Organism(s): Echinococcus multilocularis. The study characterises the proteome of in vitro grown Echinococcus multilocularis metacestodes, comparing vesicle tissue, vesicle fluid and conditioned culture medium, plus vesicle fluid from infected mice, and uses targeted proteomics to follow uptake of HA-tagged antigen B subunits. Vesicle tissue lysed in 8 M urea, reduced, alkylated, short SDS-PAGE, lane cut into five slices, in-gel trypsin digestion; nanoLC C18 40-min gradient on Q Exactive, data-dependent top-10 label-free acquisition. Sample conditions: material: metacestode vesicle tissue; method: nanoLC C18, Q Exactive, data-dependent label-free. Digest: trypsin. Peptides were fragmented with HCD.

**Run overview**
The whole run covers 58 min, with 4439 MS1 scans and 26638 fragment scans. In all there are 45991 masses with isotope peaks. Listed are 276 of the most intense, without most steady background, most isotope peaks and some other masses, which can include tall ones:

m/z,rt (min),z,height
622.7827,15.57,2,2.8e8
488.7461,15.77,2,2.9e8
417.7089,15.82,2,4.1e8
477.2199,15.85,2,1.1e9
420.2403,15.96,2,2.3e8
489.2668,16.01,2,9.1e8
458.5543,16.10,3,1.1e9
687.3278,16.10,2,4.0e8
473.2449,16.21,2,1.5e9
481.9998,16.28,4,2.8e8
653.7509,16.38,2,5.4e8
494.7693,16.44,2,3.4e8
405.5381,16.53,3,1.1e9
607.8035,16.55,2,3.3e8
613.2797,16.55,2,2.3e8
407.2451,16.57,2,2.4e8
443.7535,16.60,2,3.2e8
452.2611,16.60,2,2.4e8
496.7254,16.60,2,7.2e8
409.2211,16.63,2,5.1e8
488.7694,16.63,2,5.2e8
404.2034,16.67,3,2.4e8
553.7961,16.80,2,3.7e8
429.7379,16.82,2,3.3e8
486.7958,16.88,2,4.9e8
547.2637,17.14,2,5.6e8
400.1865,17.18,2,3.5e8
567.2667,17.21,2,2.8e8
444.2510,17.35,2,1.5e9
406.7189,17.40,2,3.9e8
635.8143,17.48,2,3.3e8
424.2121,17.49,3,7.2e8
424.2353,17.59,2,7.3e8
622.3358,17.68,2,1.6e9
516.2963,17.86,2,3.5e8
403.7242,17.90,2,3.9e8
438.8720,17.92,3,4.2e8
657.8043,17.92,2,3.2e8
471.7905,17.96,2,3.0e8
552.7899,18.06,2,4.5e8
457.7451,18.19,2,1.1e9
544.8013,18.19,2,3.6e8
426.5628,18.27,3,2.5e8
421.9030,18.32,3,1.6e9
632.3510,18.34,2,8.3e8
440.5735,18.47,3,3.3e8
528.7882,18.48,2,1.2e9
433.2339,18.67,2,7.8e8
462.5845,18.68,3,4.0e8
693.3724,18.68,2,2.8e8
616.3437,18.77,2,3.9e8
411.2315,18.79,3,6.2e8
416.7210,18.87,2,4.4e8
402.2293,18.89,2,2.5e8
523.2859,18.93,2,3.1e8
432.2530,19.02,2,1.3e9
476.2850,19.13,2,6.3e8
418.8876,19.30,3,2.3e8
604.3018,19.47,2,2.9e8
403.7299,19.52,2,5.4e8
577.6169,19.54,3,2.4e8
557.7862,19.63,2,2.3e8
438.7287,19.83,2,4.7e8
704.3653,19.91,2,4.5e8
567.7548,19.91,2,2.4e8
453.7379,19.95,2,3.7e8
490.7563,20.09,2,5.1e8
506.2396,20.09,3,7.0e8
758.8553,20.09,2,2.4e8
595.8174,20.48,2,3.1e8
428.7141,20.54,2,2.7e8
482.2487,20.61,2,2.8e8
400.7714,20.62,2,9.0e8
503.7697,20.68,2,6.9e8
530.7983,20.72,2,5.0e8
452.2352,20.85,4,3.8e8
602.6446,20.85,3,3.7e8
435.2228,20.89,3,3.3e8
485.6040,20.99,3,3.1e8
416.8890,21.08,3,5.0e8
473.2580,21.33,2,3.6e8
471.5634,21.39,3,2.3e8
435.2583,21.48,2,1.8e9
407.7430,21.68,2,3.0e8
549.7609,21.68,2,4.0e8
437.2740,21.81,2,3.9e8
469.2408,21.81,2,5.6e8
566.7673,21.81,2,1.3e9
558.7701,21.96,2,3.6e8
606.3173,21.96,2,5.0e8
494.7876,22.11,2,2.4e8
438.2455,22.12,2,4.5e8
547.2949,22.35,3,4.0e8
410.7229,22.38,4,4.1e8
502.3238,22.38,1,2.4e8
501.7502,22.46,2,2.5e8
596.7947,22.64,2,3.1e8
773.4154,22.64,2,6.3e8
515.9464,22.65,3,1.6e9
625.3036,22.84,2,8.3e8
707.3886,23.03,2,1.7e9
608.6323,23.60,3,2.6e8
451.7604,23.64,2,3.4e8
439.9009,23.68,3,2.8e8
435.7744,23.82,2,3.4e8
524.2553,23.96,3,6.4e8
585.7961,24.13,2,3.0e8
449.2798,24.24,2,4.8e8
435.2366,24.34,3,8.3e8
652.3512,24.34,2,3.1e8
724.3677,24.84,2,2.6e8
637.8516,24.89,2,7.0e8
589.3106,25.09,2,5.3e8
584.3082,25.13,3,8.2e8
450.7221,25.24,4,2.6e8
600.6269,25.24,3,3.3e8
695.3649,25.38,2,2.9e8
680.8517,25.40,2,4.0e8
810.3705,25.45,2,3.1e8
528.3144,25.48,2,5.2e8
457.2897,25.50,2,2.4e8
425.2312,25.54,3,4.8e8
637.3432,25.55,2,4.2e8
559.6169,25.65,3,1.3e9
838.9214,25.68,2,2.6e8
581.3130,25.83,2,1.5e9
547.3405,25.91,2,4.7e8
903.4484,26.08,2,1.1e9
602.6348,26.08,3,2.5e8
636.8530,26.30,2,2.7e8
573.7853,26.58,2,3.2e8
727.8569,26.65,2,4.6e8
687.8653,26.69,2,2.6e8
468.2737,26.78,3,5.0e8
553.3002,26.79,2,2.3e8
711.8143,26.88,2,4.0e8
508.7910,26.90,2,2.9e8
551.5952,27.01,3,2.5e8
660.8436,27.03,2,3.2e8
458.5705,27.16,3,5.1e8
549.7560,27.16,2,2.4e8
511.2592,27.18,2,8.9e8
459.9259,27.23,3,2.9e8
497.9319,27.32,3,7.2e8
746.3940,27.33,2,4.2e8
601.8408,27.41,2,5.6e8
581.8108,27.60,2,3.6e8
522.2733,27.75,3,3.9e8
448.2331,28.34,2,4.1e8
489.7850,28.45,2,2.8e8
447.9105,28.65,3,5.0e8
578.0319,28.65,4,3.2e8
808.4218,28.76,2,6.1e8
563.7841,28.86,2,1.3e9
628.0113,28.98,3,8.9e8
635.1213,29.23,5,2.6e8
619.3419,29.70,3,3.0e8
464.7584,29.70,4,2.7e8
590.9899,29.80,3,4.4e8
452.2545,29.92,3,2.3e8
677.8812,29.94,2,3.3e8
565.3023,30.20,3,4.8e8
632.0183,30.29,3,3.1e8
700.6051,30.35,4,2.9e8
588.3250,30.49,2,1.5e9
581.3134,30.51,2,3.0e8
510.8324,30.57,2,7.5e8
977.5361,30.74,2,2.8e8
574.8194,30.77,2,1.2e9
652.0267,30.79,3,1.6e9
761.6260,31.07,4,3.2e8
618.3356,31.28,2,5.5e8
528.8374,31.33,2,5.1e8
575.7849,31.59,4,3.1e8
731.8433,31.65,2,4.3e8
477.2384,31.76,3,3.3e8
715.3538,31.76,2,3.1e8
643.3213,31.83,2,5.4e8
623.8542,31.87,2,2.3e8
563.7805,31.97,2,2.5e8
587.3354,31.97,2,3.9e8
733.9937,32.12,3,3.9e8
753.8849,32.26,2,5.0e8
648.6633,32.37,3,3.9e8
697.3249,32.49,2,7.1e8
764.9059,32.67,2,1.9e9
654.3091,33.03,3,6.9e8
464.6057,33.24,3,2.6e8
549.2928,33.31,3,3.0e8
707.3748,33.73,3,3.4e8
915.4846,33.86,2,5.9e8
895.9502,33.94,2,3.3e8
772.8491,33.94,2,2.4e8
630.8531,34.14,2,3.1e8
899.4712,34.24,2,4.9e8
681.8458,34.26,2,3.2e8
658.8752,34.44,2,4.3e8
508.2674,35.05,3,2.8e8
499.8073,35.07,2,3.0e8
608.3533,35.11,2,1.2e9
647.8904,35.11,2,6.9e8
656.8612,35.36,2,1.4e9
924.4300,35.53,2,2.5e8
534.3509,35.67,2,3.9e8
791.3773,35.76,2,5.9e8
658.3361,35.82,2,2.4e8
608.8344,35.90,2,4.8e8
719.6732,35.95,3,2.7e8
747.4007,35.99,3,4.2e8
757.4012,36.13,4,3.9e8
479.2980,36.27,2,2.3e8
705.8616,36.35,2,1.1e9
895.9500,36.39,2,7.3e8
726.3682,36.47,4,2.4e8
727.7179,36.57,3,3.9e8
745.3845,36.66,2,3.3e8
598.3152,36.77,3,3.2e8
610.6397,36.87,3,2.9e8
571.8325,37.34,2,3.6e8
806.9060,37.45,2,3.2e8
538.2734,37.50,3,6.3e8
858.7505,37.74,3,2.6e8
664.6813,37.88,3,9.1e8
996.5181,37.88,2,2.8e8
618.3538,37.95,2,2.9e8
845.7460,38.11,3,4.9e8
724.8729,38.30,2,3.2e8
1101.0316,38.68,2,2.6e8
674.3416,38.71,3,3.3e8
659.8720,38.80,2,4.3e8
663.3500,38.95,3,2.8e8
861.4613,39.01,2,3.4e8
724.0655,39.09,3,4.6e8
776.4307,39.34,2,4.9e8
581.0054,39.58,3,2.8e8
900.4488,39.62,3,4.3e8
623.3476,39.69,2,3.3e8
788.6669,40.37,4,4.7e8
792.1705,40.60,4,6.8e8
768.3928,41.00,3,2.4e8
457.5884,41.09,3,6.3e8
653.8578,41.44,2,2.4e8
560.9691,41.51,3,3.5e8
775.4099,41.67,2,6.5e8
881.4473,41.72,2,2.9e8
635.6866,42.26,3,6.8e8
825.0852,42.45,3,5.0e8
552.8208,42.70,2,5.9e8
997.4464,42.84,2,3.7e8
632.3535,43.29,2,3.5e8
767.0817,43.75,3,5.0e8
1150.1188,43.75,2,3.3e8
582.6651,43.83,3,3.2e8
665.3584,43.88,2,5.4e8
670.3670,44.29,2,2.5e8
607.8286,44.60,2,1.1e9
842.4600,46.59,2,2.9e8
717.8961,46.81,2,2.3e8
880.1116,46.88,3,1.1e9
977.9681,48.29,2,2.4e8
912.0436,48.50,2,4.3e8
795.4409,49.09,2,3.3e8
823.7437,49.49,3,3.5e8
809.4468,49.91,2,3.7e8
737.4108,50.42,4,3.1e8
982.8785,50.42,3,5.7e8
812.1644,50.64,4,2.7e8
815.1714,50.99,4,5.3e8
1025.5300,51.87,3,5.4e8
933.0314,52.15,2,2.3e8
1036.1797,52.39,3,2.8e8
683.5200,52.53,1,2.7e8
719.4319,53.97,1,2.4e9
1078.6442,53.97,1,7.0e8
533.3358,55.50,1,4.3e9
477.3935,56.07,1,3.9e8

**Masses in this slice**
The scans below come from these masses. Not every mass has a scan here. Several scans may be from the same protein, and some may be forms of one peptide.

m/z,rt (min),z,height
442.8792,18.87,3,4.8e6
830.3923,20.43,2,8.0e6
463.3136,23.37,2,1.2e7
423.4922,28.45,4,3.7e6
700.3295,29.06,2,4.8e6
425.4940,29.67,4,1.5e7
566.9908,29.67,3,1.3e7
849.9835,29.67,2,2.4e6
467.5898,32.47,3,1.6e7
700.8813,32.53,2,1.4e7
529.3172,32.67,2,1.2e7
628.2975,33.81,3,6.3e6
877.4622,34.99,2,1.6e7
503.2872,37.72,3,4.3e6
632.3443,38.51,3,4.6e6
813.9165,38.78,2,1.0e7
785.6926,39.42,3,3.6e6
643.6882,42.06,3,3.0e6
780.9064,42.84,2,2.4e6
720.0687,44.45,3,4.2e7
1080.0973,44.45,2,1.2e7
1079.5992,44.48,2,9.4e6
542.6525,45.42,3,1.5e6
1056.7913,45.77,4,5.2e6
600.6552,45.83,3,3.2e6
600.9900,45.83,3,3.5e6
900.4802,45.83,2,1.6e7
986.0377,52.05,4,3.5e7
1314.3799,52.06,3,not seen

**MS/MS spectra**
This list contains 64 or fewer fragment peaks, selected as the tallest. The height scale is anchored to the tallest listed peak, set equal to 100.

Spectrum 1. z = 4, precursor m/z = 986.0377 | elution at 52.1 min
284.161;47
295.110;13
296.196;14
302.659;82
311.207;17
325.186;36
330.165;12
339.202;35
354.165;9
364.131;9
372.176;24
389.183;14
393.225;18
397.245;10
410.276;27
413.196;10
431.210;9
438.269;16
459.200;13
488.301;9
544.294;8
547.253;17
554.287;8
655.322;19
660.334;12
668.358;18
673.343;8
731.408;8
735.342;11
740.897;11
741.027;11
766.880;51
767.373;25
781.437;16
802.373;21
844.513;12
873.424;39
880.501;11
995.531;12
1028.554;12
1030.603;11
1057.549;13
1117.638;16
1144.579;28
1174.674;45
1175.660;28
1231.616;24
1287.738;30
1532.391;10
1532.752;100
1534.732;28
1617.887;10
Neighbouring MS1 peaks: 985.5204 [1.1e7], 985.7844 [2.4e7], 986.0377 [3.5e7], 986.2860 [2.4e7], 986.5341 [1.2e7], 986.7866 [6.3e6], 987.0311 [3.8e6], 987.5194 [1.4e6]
Labelled peaks: 284.161 -> b3-H2O, 397.245 -> b4-H2O, 488.301 -> y4, 544.294 -> b5, 655.322 -> b6-H2O, 673.343 -> b6, 844.513 -> y7, 1030.603 -> y9, 1117.638 -> y10, 1174.674 -> y11, 1287.738 -> y12
First choice: ITSLEEIYMYSLPIKEAEIVDTLLGSSVLKDEVLK with an M+2 precursor, 0.60
Source protein: Small ribosomal subunit protein uS5 (EmuJ_000726300, A0A068YBX4), if the peptide is right

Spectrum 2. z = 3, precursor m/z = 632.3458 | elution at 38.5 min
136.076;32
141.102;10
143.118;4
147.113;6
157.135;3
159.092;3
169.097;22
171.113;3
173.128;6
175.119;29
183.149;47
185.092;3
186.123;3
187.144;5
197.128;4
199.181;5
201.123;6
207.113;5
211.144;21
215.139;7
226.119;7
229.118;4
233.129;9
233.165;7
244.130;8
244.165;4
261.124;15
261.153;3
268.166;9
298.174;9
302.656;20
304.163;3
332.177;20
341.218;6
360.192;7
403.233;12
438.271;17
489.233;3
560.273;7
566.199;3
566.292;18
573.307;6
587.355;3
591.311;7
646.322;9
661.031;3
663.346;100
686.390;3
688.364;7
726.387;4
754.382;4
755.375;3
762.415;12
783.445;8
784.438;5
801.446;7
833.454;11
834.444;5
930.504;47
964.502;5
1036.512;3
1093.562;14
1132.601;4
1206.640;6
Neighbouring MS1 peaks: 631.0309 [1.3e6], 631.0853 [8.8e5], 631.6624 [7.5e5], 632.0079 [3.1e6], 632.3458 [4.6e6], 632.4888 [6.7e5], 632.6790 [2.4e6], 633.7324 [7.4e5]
Labelled peaks: 136.076 -> immonium Y, 141.102 -> internal PA-CO, 143.118 -> internal AV-CO, 169.097 -> internal PA, 171.113 -> internal AV, 173.128 -> internal LS-CO, 175.119 -> y1, 183.149 -> a2, 197.128 -> internal VP, 201.123 -> internal LS, 211.144 -> b2, 229.118 -> internal VE, 233.129 -> internal YP-CO, 244.130 -> internal DK, 261.124 -> internal YP, 268.166 -> internal PAV, 298.174 -> b3, 304.163 -> y2, 332.177 -> y5++, 360.192 -> internal VPY, 403.233 -> y3, 489.233 -> internal PYVE, 560.273 -> b5, 566.292 -> y4, 646.322 -> y5-NH3, 663.346 -> y5, 688.364 -> b6, 762.415 -> y6, 783.445 -> b7-H2O, 784.438 -> b7-NH3, 801.446 -> b7, 833.454 -> y7, 930.504 -> y8, 964.502 -> b8, 1093.562 -> y9, 1132.601 -> b10, 1206.640 -> y10
First choice: PLSFDKLYPAVPYVER with an M+1 precursor, 0.99
Source protein: Actin interacting protein 1 (EmuJ_000994400, A0A068YBR6)

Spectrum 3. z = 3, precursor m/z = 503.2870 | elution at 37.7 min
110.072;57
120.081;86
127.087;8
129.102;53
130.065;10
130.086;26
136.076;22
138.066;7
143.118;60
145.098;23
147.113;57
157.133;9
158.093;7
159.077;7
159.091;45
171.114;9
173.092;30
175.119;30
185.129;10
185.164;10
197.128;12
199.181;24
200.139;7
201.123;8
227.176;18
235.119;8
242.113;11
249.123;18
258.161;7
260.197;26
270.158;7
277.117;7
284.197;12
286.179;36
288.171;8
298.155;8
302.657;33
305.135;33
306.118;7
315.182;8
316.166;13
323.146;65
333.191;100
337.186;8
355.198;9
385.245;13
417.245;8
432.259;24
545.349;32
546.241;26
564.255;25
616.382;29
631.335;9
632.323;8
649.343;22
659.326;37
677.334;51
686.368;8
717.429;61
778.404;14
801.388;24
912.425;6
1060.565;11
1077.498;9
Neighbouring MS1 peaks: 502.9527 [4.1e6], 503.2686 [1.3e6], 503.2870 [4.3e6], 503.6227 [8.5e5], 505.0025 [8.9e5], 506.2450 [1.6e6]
Labelled peaks: 110.072 -> immonium H, 129.102 -> y1-H2O, 130.086 -> y1-NH3, 145.098 -> internal TA-CO, 147.113 -> y1, 157.133 -> internal AL-CO, 158.093 -> a2, 159.091 -> immonium W, 173.092 -> internal TA, 185.129 -> internal AL, 199.181 -> internal LI-CO, 201.123 -> internal SL, 227.176 -> internal LI, 235.119 -> internal HP, 242.113 -> internal PGS, 284.197 -> internal ALV, 305.135 -> b3-H2O, 306.118 -> b3-NH3, 315.182 -> y2-H2O, 316.166 -> y2-NH3, 323.146 -> b3, 333.191 -> y2, 355.198 -> internal PGSL, 385.245 -> internal TALV, 432.259 -> y3, 545.349 -> y4, 546.241 -> b6-H2O, 564.255 -> b6, 616.382 -> y5, 649.343 -> a7, 659.326 -> b7-H2O, 677.334 -> b7, 717.429 -> y6
First choice: NAHPGSLITALVWK with an M+1 precursor, 0.99
Source protein: Actin interacting protein 1 (EmuJ_000994400, A0A068YBR6)

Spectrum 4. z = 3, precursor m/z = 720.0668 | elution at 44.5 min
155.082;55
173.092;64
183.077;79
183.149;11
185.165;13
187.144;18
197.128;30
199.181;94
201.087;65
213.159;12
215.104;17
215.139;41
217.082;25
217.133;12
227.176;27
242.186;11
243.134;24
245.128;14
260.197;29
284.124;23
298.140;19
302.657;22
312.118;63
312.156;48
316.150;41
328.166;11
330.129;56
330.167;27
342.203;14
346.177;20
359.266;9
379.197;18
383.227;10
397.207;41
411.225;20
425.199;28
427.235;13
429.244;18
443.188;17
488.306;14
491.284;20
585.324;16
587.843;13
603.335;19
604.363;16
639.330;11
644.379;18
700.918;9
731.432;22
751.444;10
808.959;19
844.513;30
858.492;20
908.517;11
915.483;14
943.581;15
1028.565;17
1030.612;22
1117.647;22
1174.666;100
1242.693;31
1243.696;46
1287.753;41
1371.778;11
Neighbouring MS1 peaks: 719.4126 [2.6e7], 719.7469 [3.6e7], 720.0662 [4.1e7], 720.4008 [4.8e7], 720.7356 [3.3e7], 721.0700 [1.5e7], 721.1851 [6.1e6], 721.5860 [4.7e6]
Labelled peaks: 173.092 -> a2, 183.077 -> b2-H2O, 185.165 -> internal IV-CO, 187.144 -> internal TL-CO, 197.128 -> internal TL-H2O, 201.087 -> b2, 213.159 -> internal IV, 215.104 -> internal VD, 215.139 -> internal TL, 217.082 -> internal DT, 242.186 -> y2-H2O, 243.134 -> internal EI, 260.197 -> y2, 298.140 -> internal VDT-H2O, 312.118 -> b3-H2O, 312.156 -> internal DTL-H2O, 316.150 -> internal VDT, 330.129 -> b3, 330.167 -> internal DTL, 359.266 -> y3, 425.199 -> b4-H2O, 488.306 -> y4, 585.324 -> y5-H2O, 587.843 -> y11++, 603.335 -> y5, 644.379 -> y12++, 700.918 -> y13++, 731.432 -> y6, 751.444 -> y14++, 808.959 -> y15++, 844.513 -> y7, 858.492 -> y16++, 943.581 -> y8, 1030.612 -> y9, 1117.647 -> y10, 1174.666 -> y11, 1287.753 -> y12
First choice: EAEIVDTLLGSSVLKDEVLK, 0.99
Source protein: Small ribosomal subunit protein uS5 (EmuJ_000726300, A0A068YBX4)
Looks chimeric with: IIDPFTVKPIDAELIASSVK (3+, m/z 719.41): 227.176 -> b2, 342.203 -> b3, 491.284 -> y5, 604.363 -> y6, 1242.693 -> y12

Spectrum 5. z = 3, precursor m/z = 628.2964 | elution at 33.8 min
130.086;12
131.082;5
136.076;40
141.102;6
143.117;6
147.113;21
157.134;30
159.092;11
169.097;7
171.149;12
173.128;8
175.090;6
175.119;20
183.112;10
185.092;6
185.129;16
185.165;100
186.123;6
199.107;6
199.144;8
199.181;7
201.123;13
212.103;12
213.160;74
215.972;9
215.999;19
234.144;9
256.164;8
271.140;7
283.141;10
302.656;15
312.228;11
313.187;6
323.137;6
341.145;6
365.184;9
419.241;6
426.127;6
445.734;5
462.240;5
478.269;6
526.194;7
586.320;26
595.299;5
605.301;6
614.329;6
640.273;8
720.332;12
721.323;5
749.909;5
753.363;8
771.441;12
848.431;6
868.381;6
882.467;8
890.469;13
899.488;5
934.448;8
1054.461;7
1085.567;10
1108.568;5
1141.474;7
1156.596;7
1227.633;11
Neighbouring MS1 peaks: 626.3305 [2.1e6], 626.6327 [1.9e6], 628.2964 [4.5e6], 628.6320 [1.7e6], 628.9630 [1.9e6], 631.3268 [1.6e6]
Labelled peaks: -
First choice: none found

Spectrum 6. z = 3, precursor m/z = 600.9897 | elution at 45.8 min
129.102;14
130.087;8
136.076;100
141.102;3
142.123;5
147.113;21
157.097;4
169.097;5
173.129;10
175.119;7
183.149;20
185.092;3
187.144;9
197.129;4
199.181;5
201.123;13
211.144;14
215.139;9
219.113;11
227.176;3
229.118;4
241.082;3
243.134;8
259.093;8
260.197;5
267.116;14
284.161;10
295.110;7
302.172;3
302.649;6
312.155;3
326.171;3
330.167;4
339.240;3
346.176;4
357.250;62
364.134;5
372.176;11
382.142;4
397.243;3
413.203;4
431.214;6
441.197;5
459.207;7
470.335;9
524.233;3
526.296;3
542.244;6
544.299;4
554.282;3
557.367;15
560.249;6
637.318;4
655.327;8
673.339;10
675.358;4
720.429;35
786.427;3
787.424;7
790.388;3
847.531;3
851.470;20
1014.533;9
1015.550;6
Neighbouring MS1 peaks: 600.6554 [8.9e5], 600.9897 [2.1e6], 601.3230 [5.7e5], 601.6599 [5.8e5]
Labelled peaks: 129.102 -> y1-H2O, 130.087 -> y1-NH3, 136.076 -> immonium Y, 147.113 -> y1, 173.129 -> internal SL-CO, 183.149 -> internal LP-CO, 187.144 -> a2, 197.129 -> b2-H2O, 201.123 -> internal SL, 211.144 -> internal LP, 215.139 -> b2, 241.082 -> internal EE-H2O, 243.134 -> internal LE, 259.093 -> internal EE, 260.197 -> y2, 267.116 -> internal YM-CO, 284.161 -> b3-H2O, 295.110 -> internal YM, 302.172 -> b3, 312.155 -> internal SLE-H2O, 330.167 -> internal SLE, 339.240 -> y3-H2O, 357.250 -> y3, 364.134 -> internal MYS-H2O, 372.176 -> internal LEE, 382.142 -> internal MYS, 397.243 -> b4-H2O, 431.214 -> internal TSLE, 459.207 -> internal SLEE, 470.335 -> y4, 544.299 -> b5, 557.367 -> y5, 655.327 -> b6-H2O, 673.339 -> b6, 720.429 -> y6, 786.427 -> b7, 787.424 -> b7 M+1, 851.470 -> y7, 1014.533 -> y8
First choice: ITSLEEIYMYSLPIK with an M+1 precursor, 0.99
Source protein: Small ribosomal subunit protein uS5 (EmuJ_000726300, A0A068YBX4)

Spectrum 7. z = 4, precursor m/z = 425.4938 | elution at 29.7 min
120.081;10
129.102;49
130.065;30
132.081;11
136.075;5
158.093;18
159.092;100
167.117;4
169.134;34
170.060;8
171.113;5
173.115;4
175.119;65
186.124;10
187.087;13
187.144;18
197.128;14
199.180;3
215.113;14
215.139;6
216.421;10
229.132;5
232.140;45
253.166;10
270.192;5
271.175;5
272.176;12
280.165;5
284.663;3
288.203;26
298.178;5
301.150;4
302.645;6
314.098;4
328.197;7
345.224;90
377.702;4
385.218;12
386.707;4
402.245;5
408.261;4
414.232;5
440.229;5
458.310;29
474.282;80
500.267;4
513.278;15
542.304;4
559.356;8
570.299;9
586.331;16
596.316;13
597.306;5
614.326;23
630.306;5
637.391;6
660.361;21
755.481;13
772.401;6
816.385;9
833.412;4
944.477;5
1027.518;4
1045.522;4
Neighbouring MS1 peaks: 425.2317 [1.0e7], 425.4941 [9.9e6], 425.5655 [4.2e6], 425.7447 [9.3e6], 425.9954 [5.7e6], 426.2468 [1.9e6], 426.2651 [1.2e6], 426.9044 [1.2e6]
Labelled peaks: 158.093 -> y1-NH3, 159.092 -> immonium W, 169.134 -> internal PV-CO, 171.113 -> b2, 173.115 -> y3++, 175.119 -> y1, 186.124 -> internal GK, 187.144 -> internal TI-CO, 197.128 -> internal PV, 215.113 -> y2-NH3, 215.139 -> internal TI, 232.140 -> y2, 271.175 -> y5-H2O++, 280.165 -> internal PVT-H2O, 298.178 -> internal PVT, 301.150 -> internal GKD, 328.197 -> y3-NH3, 345.224 -> y3, 414.232 -> b4, 458.310 -> y4, 559.356 -> y5, 630.306 -> b6, 755.481 -> y7, 816.385 -> b7, 944.477 -> b8
First choice: LGKDSEWKPVTILGR, 0.99
Source protein: Small ribosomal subunit protein uS5 (EmuJ_000726300, A0A068YBX4)

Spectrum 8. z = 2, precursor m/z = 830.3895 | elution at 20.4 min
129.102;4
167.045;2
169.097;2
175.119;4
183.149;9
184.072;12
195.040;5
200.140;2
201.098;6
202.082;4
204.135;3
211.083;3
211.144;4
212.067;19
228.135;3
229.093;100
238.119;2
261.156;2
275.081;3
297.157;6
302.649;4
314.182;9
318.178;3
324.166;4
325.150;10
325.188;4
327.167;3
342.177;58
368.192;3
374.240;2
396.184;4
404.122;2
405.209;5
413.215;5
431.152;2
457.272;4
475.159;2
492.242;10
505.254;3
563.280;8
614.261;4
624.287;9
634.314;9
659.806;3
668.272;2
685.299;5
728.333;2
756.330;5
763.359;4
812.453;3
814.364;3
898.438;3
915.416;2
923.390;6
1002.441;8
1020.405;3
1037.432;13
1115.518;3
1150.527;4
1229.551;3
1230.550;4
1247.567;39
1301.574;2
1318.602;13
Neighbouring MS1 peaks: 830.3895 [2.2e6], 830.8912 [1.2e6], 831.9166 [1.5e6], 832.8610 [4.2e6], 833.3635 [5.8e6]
Labelled peaks: 175.119 -> y1, 184.072 -> b2-H2O, 202.082 -> b2, 431.152 -> b4, 505.254 -> y4, 814.364 -> y7, 915.416 -> y8, 1002.441 -> y9, 1115.518 -> y10
First choice: SNNDLISTGHDAC[+57.0215]VR with an M+1 precursor, 0.70
Source protein: Actin interacting protein 1 (EmuJ_000994400, A0A068YBR6), if the peptide is right

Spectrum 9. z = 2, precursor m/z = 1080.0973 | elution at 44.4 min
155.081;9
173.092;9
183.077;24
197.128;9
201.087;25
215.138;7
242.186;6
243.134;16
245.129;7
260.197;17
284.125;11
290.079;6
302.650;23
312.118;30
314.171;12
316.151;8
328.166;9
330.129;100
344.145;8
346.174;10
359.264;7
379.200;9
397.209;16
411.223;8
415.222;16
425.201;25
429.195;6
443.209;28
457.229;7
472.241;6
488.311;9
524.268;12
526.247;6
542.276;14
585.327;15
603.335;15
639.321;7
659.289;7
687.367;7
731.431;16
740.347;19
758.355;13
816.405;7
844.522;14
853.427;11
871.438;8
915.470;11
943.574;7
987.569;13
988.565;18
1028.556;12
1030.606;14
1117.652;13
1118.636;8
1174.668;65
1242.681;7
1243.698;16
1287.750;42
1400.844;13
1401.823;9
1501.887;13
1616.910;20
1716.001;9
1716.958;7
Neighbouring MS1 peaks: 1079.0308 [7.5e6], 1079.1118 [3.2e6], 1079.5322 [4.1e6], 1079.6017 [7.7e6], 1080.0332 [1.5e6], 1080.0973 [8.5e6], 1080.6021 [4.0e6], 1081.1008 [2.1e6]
Labelled peaks: 173.092 -> a2, 183.077 -> b2-H2O, 197.128 -> internal TL-H2O, 201.087 -> b2, 215.138 -> internal TL, 242.186 -> y2-H2O, 243.134 -> internal EI, 260.197 -> y2, 312.118 -> b3-H2O, 314.171 -> internal AEI, 316.151 -> internal VDT, 330.129 -> b3, 344.145 -> internal DEV, 359.264 -> y3, 415.222 -> a4, 425.201 -> b4-H2O, 443.209 -> b4, 457.229 -> internal EIVD, 472.241 -> internal KDEV, 488.311 -> y4, 524.268 -> b5-H2O, 542.276 -> b5, 585.327 -> y5-H2O, 603.335 -> y5, 731.431 -> y6, 740.347 -> b7-H2O, 758.355 -> b7, 844.522 -> y7, 853.427 -> b8-H2O, 871.438 -> b8, 943.574 -> y8, 1030.606 -> y9, 1117.652 -> y10, 1174.668 -> y11, 1287.750 -> y12, 1400.844 -> y13, 1501.887 -> y14, 1616.910 -> y15, 1716.001 -> y16
First choice: EAEIVDTLLGSSVLKDEVLK with an M+1 precursor, 0.99
Source protein: Small ribosomal subunit protein uS5 (EmuJ_000726300, A0A068YBX4)

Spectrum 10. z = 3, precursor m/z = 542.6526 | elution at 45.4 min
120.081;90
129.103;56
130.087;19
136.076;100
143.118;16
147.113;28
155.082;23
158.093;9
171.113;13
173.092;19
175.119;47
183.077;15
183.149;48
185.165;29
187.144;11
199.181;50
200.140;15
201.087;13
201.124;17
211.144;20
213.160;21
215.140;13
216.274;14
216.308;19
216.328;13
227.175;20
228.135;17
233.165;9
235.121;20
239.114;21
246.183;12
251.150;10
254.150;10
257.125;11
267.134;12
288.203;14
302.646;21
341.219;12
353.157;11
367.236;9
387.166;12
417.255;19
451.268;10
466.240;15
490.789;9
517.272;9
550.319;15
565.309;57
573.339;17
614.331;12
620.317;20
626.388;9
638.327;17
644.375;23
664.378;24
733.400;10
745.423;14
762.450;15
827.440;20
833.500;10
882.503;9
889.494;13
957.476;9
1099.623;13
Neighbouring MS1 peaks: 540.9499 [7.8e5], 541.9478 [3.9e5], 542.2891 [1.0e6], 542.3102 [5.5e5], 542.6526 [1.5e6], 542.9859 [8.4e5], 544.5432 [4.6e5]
Labelled peaks: 120.081 -> immonium F, 129.103 -> y1-H2O, 130.087 -> y1-NH3, 147.113 -> y1, 239.114 -> b2, 246.183 -> y2, 353.157 -> b3, 466.240 -> b4, 620.317 -> b6-H2O, 638.327 -> b6, 733.400 -> b7-H2O, 745.423 -> y6-NH3, 762.450 -> y6
First choice: THNLATLLQQFIVK, 0.99
Source protein: Dymeclin (EmuJ_001079200, A0A068YEV3)

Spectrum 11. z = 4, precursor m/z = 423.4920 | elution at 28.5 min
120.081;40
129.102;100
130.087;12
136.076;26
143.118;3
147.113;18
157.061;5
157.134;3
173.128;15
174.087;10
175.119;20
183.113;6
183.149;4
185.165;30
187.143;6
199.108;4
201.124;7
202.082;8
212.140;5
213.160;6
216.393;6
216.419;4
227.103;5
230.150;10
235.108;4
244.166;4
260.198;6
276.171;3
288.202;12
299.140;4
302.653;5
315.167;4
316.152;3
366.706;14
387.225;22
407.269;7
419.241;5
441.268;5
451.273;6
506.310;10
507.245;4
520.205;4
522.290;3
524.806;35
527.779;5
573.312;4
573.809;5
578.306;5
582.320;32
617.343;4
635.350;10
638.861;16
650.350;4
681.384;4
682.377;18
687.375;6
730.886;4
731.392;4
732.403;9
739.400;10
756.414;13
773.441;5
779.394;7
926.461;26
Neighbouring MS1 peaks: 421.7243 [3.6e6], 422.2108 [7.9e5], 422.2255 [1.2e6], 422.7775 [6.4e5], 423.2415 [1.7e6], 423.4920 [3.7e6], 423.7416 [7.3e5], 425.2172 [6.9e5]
Labelled peaks: 120.081 -> immonium F, 175.119 -> y1, 185.165 -> a2, 213.160 -> b2, 315.167 -> internal INS, 316.152 -> internal SLD, 387.225 -> y6++, 419.241 -> y3, 451.273 -> y7++, 524.806 -> y8++, 573.312 -> y9-H2O++, 573.809 -> y9-NH3++, 582.320 -> y9++, 638.861 -> y10++, 682.377 -> y11++, 730.886 -> y12-NH3++, 731.392 -> y12-NH3++ M+1, 739.400 -> y12++, 756.414 -> y6-NH3, 773.441 -> y6
First choice: VINSLDFKPTRPFR with an M+1 precursor, 0.99
Source protein: Actin interacting protein 1 (EmuJ_000994400, A0A068YBR6)

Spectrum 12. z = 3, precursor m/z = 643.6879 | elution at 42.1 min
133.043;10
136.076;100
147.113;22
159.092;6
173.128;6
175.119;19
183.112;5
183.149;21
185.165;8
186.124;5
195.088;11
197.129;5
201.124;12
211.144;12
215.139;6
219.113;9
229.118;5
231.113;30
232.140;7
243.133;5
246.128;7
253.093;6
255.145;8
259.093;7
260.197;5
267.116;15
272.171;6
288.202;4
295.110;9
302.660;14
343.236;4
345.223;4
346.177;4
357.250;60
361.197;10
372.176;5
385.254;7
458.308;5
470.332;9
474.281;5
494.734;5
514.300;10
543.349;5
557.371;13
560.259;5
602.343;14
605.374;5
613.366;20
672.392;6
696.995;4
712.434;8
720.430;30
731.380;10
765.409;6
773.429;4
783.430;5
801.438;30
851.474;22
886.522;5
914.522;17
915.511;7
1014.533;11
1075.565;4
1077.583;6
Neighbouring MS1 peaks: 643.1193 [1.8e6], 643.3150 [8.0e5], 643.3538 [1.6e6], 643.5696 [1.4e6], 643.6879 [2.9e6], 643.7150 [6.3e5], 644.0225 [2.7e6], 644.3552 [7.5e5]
Labelled peaks: 136.076 -> immonium Y, 147.113 -> y1, 173.128 -> internal SL-CO, 183.112 -> internal SL-H2O, 183.149 -> internal LP-CO, 197.129 -> internal IT-H2O, 201.124 -> internal SL, 211.144 -> internal LP, 215.139 -> internal IT, 243.133 -> internal LE, 259.093 -> internal EE, 260.197 -> y2, 267.116 -> internal YM-CO, 295.110 -> internal YM, 343.236 -> b3, 357.250 -> y3, 372.176 -> internal LEE, 470.332 -> y4, 543.349 -> b5, 557.371 -> y5, 672.392 -> b6, 720.430 -> y6, 783.430 -> b7-H2O, 801.438 -> b7, 851.474 -> y7, 886.522 -> a8, 914.522 -> b8, 1014.533 -> y8, 1077.583 -> b9
First choice: KITSLEEIYMYSLPIK with an M+1 precursor, 0.99
Source protein: Small ribosomal subunit protein uS5 (EmuJ_000726300, A0A068YBX4)

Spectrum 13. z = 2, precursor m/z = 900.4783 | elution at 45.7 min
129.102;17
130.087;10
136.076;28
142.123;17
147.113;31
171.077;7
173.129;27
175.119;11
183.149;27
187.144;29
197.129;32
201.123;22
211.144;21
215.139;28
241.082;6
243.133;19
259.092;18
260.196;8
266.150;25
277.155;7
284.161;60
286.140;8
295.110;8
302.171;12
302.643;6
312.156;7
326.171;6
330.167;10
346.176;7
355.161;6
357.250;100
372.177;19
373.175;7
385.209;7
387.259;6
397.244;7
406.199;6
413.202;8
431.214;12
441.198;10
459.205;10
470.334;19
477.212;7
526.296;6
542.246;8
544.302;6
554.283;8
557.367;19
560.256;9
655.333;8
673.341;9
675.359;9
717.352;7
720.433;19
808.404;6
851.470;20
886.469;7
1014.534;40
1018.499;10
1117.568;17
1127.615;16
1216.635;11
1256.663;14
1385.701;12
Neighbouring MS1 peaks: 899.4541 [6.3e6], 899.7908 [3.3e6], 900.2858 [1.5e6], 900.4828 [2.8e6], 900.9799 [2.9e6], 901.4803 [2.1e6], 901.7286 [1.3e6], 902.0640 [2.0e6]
Labelled peaks: 129.102 -> y1-H2O, 130.087 -> y1-NH3, 136.076 -> immonium Y, 147.113 -> y1, 173.129 -> internal SL-CO, 183.149 -> internal LP-CO, 187.144 -> a2, 197.129 -> b2-H2O, 201.123 -> internal SL, 211.144 -> internal LP, 215.139 -> b2, 241.082 -> internal EE-H2O, 243.133 -> internal LE, 259.092 -> internal EE, 260.196 -> y2, 277.155 -> internal IY, 284.161 -> b3-H2O, 295.110 -> internal YM, 302.171 -> b3, 312.156 -> internal SLE-H2O, 330.167 -> internal SLE, 357.250 -> y3, 372.177 -> internal LEE, 397.244 -> b4-H2O, 406.199 -> internal EIY, 431.214 -> internal TSLE, 470.334 -> y4, 544.302 -> b5, 557.367 -> y5, 655.333 -> b6-H2O, 673.341 -> b6, 720.433 -> y6, 851.470 -> y7, 1014.534 -> y8, 1127.615 -> y9, 1256.663 -> y10, 1385.701 -> y11
First choice: ITSLEEIYMYSLPIK, 0.99
Source protein: Small ribosomal subunit protein uS5 (EmuJ_000726300, A0A068YBX4)

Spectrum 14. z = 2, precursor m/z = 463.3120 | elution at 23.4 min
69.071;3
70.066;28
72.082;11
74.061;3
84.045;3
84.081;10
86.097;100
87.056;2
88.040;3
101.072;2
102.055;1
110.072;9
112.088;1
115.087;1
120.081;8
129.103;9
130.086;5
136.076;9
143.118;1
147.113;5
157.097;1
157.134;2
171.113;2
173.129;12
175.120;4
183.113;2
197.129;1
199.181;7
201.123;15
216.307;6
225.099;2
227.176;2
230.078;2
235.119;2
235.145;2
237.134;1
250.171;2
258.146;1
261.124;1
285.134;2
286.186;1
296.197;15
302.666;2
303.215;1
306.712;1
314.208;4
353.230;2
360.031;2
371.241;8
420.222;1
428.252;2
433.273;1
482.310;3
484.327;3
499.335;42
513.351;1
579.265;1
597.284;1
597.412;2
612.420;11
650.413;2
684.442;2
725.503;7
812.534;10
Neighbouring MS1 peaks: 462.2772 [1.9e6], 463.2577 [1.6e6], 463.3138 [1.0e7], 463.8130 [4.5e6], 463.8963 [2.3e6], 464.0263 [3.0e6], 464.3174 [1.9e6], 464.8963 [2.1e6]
Labelled peaks: 70.066 -> immonium P, 72.082 -> immonium V, 84.081 -> immonium K-NH3, 86.097 -> immonium L/I, 112.088 -> immonium R-NH3, 129.103 -> y1-H2O, 130.086 -> y1-NH3, 147.113 -> y1, 173.129 -> a2, 183.113 -> b2-H2O, 197.129 -> internal PV, 199.181 -> internal II-CO, 201.123 -> b2, 227.176 -> internal II, 250.171 -> y4++, 286.186 -> y2-NH3, 296.197 -> b3-H2O, 303.215 -> y2, 306.712 -> y5++, 314.208 -> b3, 353.230 -> internal PVR, 482.310 -> y4-NH3, 499.335 -> y4, 612.420 -> y5, 725.503 -> y6, 812.534 -> y7
First choice: ISIIPVRK, 0.99
Source protein: Small ribosomal subunit protein uS5 (EmuJ_000726300, A0A068YBX4)

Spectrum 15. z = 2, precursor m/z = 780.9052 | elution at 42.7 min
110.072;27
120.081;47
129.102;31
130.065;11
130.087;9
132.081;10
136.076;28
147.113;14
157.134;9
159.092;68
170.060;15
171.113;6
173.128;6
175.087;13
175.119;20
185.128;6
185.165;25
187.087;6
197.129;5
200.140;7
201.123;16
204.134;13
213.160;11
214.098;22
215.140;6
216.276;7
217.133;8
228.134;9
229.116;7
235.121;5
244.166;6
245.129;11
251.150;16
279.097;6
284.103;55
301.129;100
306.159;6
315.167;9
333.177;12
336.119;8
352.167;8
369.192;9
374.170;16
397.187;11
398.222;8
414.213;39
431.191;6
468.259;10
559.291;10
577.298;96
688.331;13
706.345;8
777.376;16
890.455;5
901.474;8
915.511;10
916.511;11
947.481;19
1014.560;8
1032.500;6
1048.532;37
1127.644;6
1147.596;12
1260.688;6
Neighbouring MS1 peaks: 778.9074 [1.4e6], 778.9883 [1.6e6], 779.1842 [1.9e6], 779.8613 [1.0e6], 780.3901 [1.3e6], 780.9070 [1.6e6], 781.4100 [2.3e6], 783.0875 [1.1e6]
Labelled peaks: 120.081 -> immonium F, 129.102 -> y1-H2O, 130.087 -> y1-NH3, 147.113 -> y1, 157.134 -> internal LA-CO, 159.092 -> immonium W, 171.113 -> internal GL, 173.128 -> internal VT-CO, 185.128 -> internal LA, 185.165 -> internal LV-CO, 200.140 -> internal NL-CO, 201.123 -> internal VT, 204.134 -> y2, 213.160 -> internal LV, 217.133 -> internal PF-CO, 228.134 -> internal NL, 245.129 -> internal PF, 284.103 -> b2-NH3, 301.129 -> b2, 315.167 -> y3-H2O, 333.177 -> y3, 374.170 -> internal EPF, 397.187 -> b3-NH3, 414.213 -> b3, 431.191 -> internal PFEG, 559.291 -> y5-H2O, 577.298 -> y5, 688.331 -> y6-H2O, 706.345 -> y6, 777.376 -> y7, 890.455 -> y8, 947.481 -> y9, 1048.532 -> y10, 1147.596 -> y11, 1260.688 -> y12
First choice: WNLVTGLAEPFEGK, 0.99
Source protein: Actin interacting protein 1 (EmuJ_000994400, A0A068YBR6)

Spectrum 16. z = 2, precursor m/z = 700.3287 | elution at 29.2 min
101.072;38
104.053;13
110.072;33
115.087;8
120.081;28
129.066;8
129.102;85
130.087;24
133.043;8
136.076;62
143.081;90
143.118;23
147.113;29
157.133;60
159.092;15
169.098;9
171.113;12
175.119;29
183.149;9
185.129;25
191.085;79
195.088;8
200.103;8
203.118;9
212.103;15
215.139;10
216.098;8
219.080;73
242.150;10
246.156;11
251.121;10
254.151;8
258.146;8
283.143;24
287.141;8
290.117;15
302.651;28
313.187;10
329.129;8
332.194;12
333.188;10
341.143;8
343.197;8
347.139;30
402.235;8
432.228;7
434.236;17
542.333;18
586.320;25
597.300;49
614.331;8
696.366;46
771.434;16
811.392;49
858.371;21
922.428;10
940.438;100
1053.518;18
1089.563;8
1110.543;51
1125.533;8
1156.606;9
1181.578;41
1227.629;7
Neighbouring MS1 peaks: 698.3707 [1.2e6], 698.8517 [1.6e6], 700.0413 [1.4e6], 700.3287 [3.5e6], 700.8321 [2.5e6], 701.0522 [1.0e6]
Labelled peaks: 101.072 -> internal AG-CO, 104.053 -> immonium M, 129.066 -> internal AG, 136.076 -> immonium Y, 143.118 -> internal GI-CO, 171.113 -> internal GI, 175.119 -> y1, 191.085 -> a2, 219.080 -> b2, 242.150 -> internal AGI, 246.156 -> y2, 290.117 -> b3, 329.129 -> b4-H2O, 333.188 -> y3, 347.139 -> b4, 434.236 -> y4, 597.300 -> y5, 696.366 -> y6, 811.392 -> y7, 922.428 -> y8-H2O, 940.438 -> y8, 1053.518 -> y9, 1110.543 -> y10, 1181.578 -> y11
First choice: SMAGIEDVYTSAR, 0.99
Source protein: Small ribosomal subunit protein uS5 (EmuJ_000726300, A0A068YBX4)

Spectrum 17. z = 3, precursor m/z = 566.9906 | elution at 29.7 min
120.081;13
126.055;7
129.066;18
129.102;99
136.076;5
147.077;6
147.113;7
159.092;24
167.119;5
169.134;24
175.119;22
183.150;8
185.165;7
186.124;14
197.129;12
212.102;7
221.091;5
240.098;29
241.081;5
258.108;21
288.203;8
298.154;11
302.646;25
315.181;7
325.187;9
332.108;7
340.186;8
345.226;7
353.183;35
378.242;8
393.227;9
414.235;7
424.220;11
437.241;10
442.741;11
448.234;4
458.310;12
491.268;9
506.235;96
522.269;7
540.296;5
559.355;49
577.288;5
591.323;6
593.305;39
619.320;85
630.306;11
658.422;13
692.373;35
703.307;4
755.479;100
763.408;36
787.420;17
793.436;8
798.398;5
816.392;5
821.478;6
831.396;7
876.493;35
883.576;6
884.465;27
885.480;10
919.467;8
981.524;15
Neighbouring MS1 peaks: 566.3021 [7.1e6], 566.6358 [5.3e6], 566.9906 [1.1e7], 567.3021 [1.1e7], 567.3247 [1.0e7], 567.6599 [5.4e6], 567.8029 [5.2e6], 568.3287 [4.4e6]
The same neutral mass as scan 7, in a different charge state and at about the same time. Shared peaks include scan 7's b4, b6, b7, y1, y3, y4, y5 and y7.
Labelled peaks: 159.092 -> immonium W, 175.119 -> y1, 332.108 -> internal DSE, 345.226 -> y3, 378.242 -> y7++, 414.235 -> b4, 458.310 -> y4, 559.355 -> y5, 630.306 -> b6, 658.422 -> y6, 692.373 -> y12-NH3++, 755.479 -> y7, 793.436 -> y14++, 816.392 -> b7, 883.576 -> y8
First choice: LGKDSEWKPVTILGR, 0.99
Source protein: Small ribosomal subunit protein uS5 (EmuJ_000726300, A0A068YBX4)

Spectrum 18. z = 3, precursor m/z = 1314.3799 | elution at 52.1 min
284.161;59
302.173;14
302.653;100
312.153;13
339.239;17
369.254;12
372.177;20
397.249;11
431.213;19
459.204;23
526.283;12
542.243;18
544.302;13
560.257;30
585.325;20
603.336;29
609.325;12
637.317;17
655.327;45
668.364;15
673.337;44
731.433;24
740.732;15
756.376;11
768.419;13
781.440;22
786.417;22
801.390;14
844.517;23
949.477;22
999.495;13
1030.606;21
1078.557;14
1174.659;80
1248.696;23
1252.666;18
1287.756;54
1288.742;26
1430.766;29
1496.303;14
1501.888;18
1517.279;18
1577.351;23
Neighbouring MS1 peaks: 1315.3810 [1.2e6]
Labelled peaks: 284.161 -> b3-H2O, 302.173 -> b3, 339.239 -> internal PIK, 372.177 -> internal LEE, 397.249 -> b4-H2O, 431.213 -> internal TSLE, 526.283 -> b5-H2O, 544.302 -> b5, 585.325 -> y5-H2O, 603.336 -> y5, 655.327 -> b6-H2O, 668.364 -> internal PIKEAE, 673.337 -> b6, 731.433 -> y6, 768.419 -> b7-H2O, 786.417 -> b7, 844.517 -> y7, 949.477 -> b8, 1030.606 -> y9, 1174.659 -> y11, 1248.696 -> y23++, 1287.756 -> y12, 1501.888 -> y14, 1577.351 -> y28++
First choice: ITSLEEIYMYSLPIKEAEIVDTLLGSSVLKDEVLK with an M+2 precursor, 0.90
Source protein: Small ribosomal subunit protein uS5 (EmuJ_000726300, A0A068YBX4)

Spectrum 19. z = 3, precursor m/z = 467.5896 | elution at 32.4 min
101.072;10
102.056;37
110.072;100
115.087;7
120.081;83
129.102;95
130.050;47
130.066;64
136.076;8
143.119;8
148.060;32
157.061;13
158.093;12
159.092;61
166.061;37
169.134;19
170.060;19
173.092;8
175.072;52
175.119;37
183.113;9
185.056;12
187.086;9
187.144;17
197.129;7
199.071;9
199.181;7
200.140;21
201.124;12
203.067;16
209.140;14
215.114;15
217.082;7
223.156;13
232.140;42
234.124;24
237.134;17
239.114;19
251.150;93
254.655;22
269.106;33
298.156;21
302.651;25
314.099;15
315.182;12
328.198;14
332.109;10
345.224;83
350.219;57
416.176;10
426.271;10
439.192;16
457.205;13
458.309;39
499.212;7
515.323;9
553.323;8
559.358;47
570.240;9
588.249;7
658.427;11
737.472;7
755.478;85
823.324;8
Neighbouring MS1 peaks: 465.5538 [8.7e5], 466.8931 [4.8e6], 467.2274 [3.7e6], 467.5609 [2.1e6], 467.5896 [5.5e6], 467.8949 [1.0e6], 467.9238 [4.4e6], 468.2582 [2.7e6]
Against scan 7, the neutral mass is about 298.20 Da lighter. Recurring here: scan 7's y1, y2, y3, y4, y5 and y7. Moved by the same mass: that scan's b6 to 332.109 (b3 here).
Labelled peaks: 102.056 -> immonium E, 158.093 -> y1-NH3, 159.092 -> immonium W, 175.072 -> a2, 175.119 -> y1, 185.056 -> b2-H2O, 203.067 -> b2, 215.114 -> y2-NH3, 232.140 -> y2, 314.099 -> b3-H2O, 328.198 -> y3-NH3, 332.109 -> b3, 345.224 -> y3, 426.271 -> internal KPVT, 458.309 -> y4, 559.358 -> y5, 658.427 -> y6, 737.472 -> y7-H2O, 755.478 -> y7
First choice: DSEWKPVTILGR, 0.99
Source protein: Small ribosomal subunit protein uS5 (EmuJ_000726300, A0A068YBX4)

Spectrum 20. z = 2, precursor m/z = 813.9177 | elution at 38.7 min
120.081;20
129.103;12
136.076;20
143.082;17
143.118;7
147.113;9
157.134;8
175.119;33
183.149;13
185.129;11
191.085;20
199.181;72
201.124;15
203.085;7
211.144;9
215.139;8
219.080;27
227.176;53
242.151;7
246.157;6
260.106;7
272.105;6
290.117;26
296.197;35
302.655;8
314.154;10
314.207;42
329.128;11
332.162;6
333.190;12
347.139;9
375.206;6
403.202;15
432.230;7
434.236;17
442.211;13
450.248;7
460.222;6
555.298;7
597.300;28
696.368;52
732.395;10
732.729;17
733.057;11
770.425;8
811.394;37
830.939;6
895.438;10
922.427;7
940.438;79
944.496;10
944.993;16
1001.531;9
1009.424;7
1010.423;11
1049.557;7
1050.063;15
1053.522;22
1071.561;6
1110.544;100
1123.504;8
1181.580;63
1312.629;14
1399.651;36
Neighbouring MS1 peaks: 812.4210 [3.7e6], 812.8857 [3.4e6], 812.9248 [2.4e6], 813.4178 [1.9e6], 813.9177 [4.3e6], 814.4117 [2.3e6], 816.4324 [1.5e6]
Labelled peaks: 136.076 -> immonium Y, 175.119 -> y1, 191.085 -> internal SM-CO, 199.181 -> a2, 201.124 -> internal LS, 203.085 -> internal MA, 219.080 -> internal SM, 227.176 -> b2, 242.151 -> internal AGI, 246.157 -> y2, 260.106 -> internal MAG, 272.105 -> internal SMA-H2O, 290.117 -> internal SMA, 296.197 -> b3-H2O, 314.154 -> internal LSM-H2O, 314.207 -> b3, 332.162 -> internal LSM, 333.190 -> y3, 347.139 -> internal SMAG, 403.202 -> internal LSMA, 434.236 -> y4, 555.298 -> b6-H2O, 597.300 -> y5, 696.368 -> y6, 811.394 -> y7, 922.427 -> y8-H2O, 940.438 -> y8, 1053.522 -> y9, 1110.544 -> y10, 1181.580 -> y11, 1312.629 -> y12, 1399.651 -> y13
First choice: LLSMAGIEDVYTSAR with an M+1 precursor, 0.99
Source protein: Small ribosomal subunit protein uS5 (EmuJ_000726300, A0A068YBX4)

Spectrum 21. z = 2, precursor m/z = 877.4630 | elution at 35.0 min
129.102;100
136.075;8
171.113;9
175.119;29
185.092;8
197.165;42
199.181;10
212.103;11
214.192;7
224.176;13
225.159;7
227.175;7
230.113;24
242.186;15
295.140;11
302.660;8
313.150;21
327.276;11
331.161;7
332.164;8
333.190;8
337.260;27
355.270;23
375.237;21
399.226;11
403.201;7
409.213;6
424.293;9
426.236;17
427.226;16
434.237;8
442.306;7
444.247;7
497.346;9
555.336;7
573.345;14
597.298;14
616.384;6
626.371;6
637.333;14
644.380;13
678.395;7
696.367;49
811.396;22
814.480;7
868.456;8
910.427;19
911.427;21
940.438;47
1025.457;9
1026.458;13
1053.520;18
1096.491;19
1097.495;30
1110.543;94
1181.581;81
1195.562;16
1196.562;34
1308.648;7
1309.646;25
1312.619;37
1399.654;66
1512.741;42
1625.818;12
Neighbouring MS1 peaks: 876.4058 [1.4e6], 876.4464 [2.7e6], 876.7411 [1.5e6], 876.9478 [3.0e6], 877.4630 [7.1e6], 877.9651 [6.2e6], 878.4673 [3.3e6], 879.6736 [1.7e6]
Relative to scan 16, the neutral mass is about 354.27 Da heavier. Recurring here: that scan's y4, y5, y6, y7, y8, y9, y10 and y11. Moved by the same mass: that scan's b2 to 573.345 (b5 here), b3 to 644.380 (b6 here).
Labelled peaks: 136.075 -> immonium Y, 171.113 -> internal GI, 175.119 -> y1, 199.181 -> internal LL-CO, 214.192 -> a2, 224.176 -> b2-H2O, 225.159 -> b2-NH3, 227.175 -> internal LL, 242.186 -> b2, 327.276 -> a3, 332.164 -> internal LSM, 333.190 -> y3, 337.260 -> b3-H2O, 355.270 -> b3, 403.201 -> internal LSMA, 424.293 -> b4-H2O, 434.237 -> y4, 442.306 -> b4, 555.336 -> b5-H2O, 573.345 -> b5, 597.298 -> y5, 616.384 -> a6, 626.371 -> b6-H2O, 644.380 -> b6, 696.367 -> y6, 811.396 -> y7, 814.480 -> b8, 868.456 -> prec-H2O++, 940.438 -> y8, 1053.520 -> y9, 1110.543 -> y10, 1181.581 -> y11, 1312.619 -> y12, 1399.654 -> y13, 1512.741 -> y14, 1625.818 -> y15
First choice: KLLSMAGIEDVYTSAR, 0.99
Source protein: Small ribosomal subunit protein uS5 (EmuJ_000726300, A0A068YBX4)

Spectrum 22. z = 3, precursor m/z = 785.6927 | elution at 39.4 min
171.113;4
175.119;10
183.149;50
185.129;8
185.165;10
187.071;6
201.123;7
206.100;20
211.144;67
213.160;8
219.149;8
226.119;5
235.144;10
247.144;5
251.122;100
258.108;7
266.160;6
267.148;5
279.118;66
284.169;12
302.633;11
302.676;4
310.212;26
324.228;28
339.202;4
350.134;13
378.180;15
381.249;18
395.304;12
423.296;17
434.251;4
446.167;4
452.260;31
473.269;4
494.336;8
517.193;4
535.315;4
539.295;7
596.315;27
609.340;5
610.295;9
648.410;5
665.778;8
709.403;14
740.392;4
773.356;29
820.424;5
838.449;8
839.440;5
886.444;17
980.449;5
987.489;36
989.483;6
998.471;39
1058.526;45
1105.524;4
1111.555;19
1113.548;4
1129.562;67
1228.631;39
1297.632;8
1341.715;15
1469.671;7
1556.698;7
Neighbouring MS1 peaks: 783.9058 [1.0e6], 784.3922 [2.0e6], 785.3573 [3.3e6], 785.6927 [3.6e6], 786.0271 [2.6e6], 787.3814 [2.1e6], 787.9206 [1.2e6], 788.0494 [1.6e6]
Labelled peaks: 251.122 -> a2, 258.108 -> internal DAA, 266.160 -> y2-H2O, 267.148 -> y2-NH3, 279.118 -> b2, 284.169 -> y2, 350.134 -> internal YDA, 378.180 -> b3, 434.251 -> y4-H2O, 446.167 -> internal SGDW, 452.260 -> y4, 539.295 -> y5, 596.315 -> y6, 709.403 -> y7, 820.424 -> y8-H2O, 838.449 -> y8, 980.449 -> y9-H2O, 998.471 -> y9, 1111.555 -> y10, 1297.632 -> y11, 1469.671 -> y13, 1556.698 -> y14
First choice: MFVYDAASGDWIC[+57.0215]ELGSPAHK with an M+1 precursor, 0.99
Source protein: Actin interacting protein 1 (EmuJ_000994400, A0A068YBR6)

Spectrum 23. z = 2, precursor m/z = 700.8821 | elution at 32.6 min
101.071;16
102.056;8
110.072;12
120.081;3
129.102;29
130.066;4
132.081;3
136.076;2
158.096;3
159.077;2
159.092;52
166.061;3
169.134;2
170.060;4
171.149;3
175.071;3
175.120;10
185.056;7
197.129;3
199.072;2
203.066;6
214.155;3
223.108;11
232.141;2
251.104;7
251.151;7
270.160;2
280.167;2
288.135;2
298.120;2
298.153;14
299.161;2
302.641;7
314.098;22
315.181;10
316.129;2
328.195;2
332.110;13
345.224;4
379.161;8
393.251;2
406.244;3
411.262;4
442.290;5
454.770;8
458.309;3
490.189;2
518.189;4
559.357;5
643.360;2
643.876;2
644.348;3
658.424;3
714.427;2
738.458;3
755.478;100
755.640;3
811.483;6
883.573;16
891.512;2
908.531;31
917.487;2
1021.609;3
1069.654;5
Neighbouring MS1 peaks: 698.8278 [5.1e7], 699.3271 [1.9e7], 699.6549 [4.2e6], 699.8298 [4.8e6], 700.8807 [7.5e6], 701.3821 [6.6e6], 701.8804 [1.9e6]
The same neutral mass as scan 19, at another charge and at about the same time. Shared peaks include scan 19's b3, y1, y2, y3, y4, y5, y6 and y7.
Labelled peaks: 102.056 -> immonium E, 159.092 -> immonium W, 169.134 -> internal PV-CO, 175.071 -> a2, 175.120 -> y1, 185.056 -> b2-H2O, 197.129 -> internal PV, 203.066 -> b2, 232.141 -> y2, 288.135 -> internal EW-CO, 298.120 -> internal EW-H2O, 314.098 -> b3-H2O, 315.181 -> internal WK, 316.129 -> internal EW, 328.195 -> y3-NH3, 332.110 -> b3, 345.224 -> y3, 411.262 -> internal PVTI, 442.290 -> y8++, 458.309 -> y4, 518.189 -> b4, 559.357 -> y5, 658.424 -> y6, 738.458 -> y7-NH3, 755.478 -> y7, 883.573 -> y8, 1069.654 -> y9
First choice: DSEWKPVTILGR, 0.99
Source protein: Small ribosomal subunit protein uS5 (EmuJ_000726300, A0A068YBX4)
Looks chimeric with: SYQLPPGAAGLAVR (2+, m/z 700.39): 251.104 -> b2, 379.161 -> b3, 714.427 -> y8, 811.483 -> y9, 908.531 -> y10, 1021.609 -> y11

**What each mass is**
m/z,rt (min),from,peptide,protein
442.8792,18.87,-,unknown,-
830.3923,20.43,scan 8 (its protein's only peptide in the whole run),SNNDLISTGHDAC[+57.0215]VR with an M+1 precursor (uncertain),"Actin interacting protein 1 (A0A068YBR6), if the peptide is right (rests on one peptide)"
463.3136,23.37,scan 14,ISIIPVRK,Small ribosomal subunit protein uS5 (A0A068YBX4)
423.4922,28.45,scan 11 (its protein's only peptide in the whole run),VINSLDFKPTRPFR with an M+1 precursor,Actin interacting protein 1 (A0A068YBR6) (rests on one peptide)
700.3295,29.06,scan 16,SMAGIEDVYTSAR,Small ribosomal subunit protein uS5 (A0A068YBX4)
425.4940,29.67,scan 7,LGKDSEWKPVTILGR,Small ribosomal subunit protein uS5 (A0A068YBX4)
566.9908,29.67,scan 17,LGKDSEWKPVTILGR,Small ribosomal subunit protein uS5 (A0A068YBX4)
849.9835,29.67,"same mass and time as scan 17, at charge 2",LGKDSEWKPVTILGR,Small ribosomal subunit protein uS5 (A0A068YBX4)
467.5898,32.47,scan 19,DSEWKPVTILGR,Small ribosomal subunit protein uS5 (A0A068YBX4)
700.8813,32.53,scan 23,DSEWKPVTILGR,Small ribosomal subunit protein uS5 (A0A068YBX4)
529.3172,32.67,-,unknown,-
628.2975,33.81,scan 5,unknown,-
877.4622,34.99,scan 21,KLLSMAGIEDVYTSAR,Small ribosomal subunit protein uS5 (A0A068YBX4)
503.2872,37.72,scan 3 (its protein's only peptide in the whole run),NAHPGSLITALVWK with an M+1 precursor,Actin interacting protein 1 (A0A068YBR6) (rests on one peptide)
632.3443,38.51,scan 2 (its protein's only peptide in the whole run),PLSFDKLYPAVPYVER with an M+1 precursor,Actin interacting protein 1 (A0A068YBR6) (rests on one peptide)
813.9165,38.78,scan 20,LLSMAGIEDVYTSAR with an M+1 precursor,Small ribosomal subunit protein uS5 (A0A068YBX4)
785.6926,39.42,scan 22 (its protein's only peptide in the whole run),MFVYDAASGDWIC[+57.0215]ELGSPAHK with an M+1 precursor,Actin interacting protein 1 (A0A068YBR6) (rests on one peptide)
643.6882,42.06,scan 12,KITSLEEIYMYSLPIK with an M+1 precursor,Small ribosomal subunit protein uS5 (A0A068YBX4)
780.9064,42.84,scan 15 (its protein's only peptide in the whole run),WNLVTGLAEPFEGK,Actin interacting protein 1 (A0A068YBR6) (rests on one peptide)
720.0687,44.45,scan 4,EAEIVDTLLGSSVLKDEVLK,Small ribosomal subunit protein uS5 (A0A068YBX4)
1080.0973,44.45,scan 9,EAEIVDTLLGSSVLKDEVLK with an M+1 precursor,Small ribosomal subunit protein uS5 (A0A068YBX4)
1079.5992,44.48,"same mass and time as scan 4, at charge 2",EAEIVDTLLGSSVLKDEVLK,Small ribosomal subunit protein uS5 (A0A068YBX4)
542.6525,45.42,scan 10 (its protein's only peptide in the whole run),THNLATLLQQFIVK,Dymeclin (A0A068YEV3) (rests on one peptide)
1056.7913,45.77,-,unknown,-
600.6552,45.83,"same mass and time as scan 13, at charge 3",ITSLEEIYMYSLPIK,Small ribosomal subunit protein uS5 (A0A068YBX4)
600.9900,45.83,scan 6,ITSLEEIYMYSLPIK with an M+1 precursor,Small ribosomal subunit protein uS5 (A0A068YBX4)
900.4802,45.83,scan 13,ITSLEEIYMYSLPIK,Small ribosomal subunit protein uS5 (A0A068YBX4)
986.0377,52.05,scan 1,ITSLEEIYMYSLPIKEAEIVDTLLGSSVLKDEVLK with an M+2 precursor (uncertain),"Small ribosomal subunit protein uS5 (A0A068YBX4), if the peptide is right"
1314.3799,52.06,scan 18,ITSLEEIYMYSLPIKEAEIVDTLLGSSVLKDEVLK with an M+2 precursor,Small ribosomal subunit protein uS5 (A0A068YBX4)

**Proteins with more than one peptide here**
- Scans 2, 3, 11, 15 and 22: 5 peptides of Actin interacting protein 1 (EmuJ_000994400, A0A068YBR6). These scans cover residues 2-17, 147-160, 212-232, 350-363 and 584-597 of its 617 residues. Scan 8 may belong here too.
- Scans 4, 6, 7, 9, 12, 13, 14, 16, 17, 18, 19, 20, 21 and 23: 10 peptides of Small ribosomal subunit protein uS5 (EmuJ_000726300, A0A068YBX4). These scans cover residues 35-49, 55-90, 142-149 and 194-209 of its 224 residues. Scan 1 may belong here too.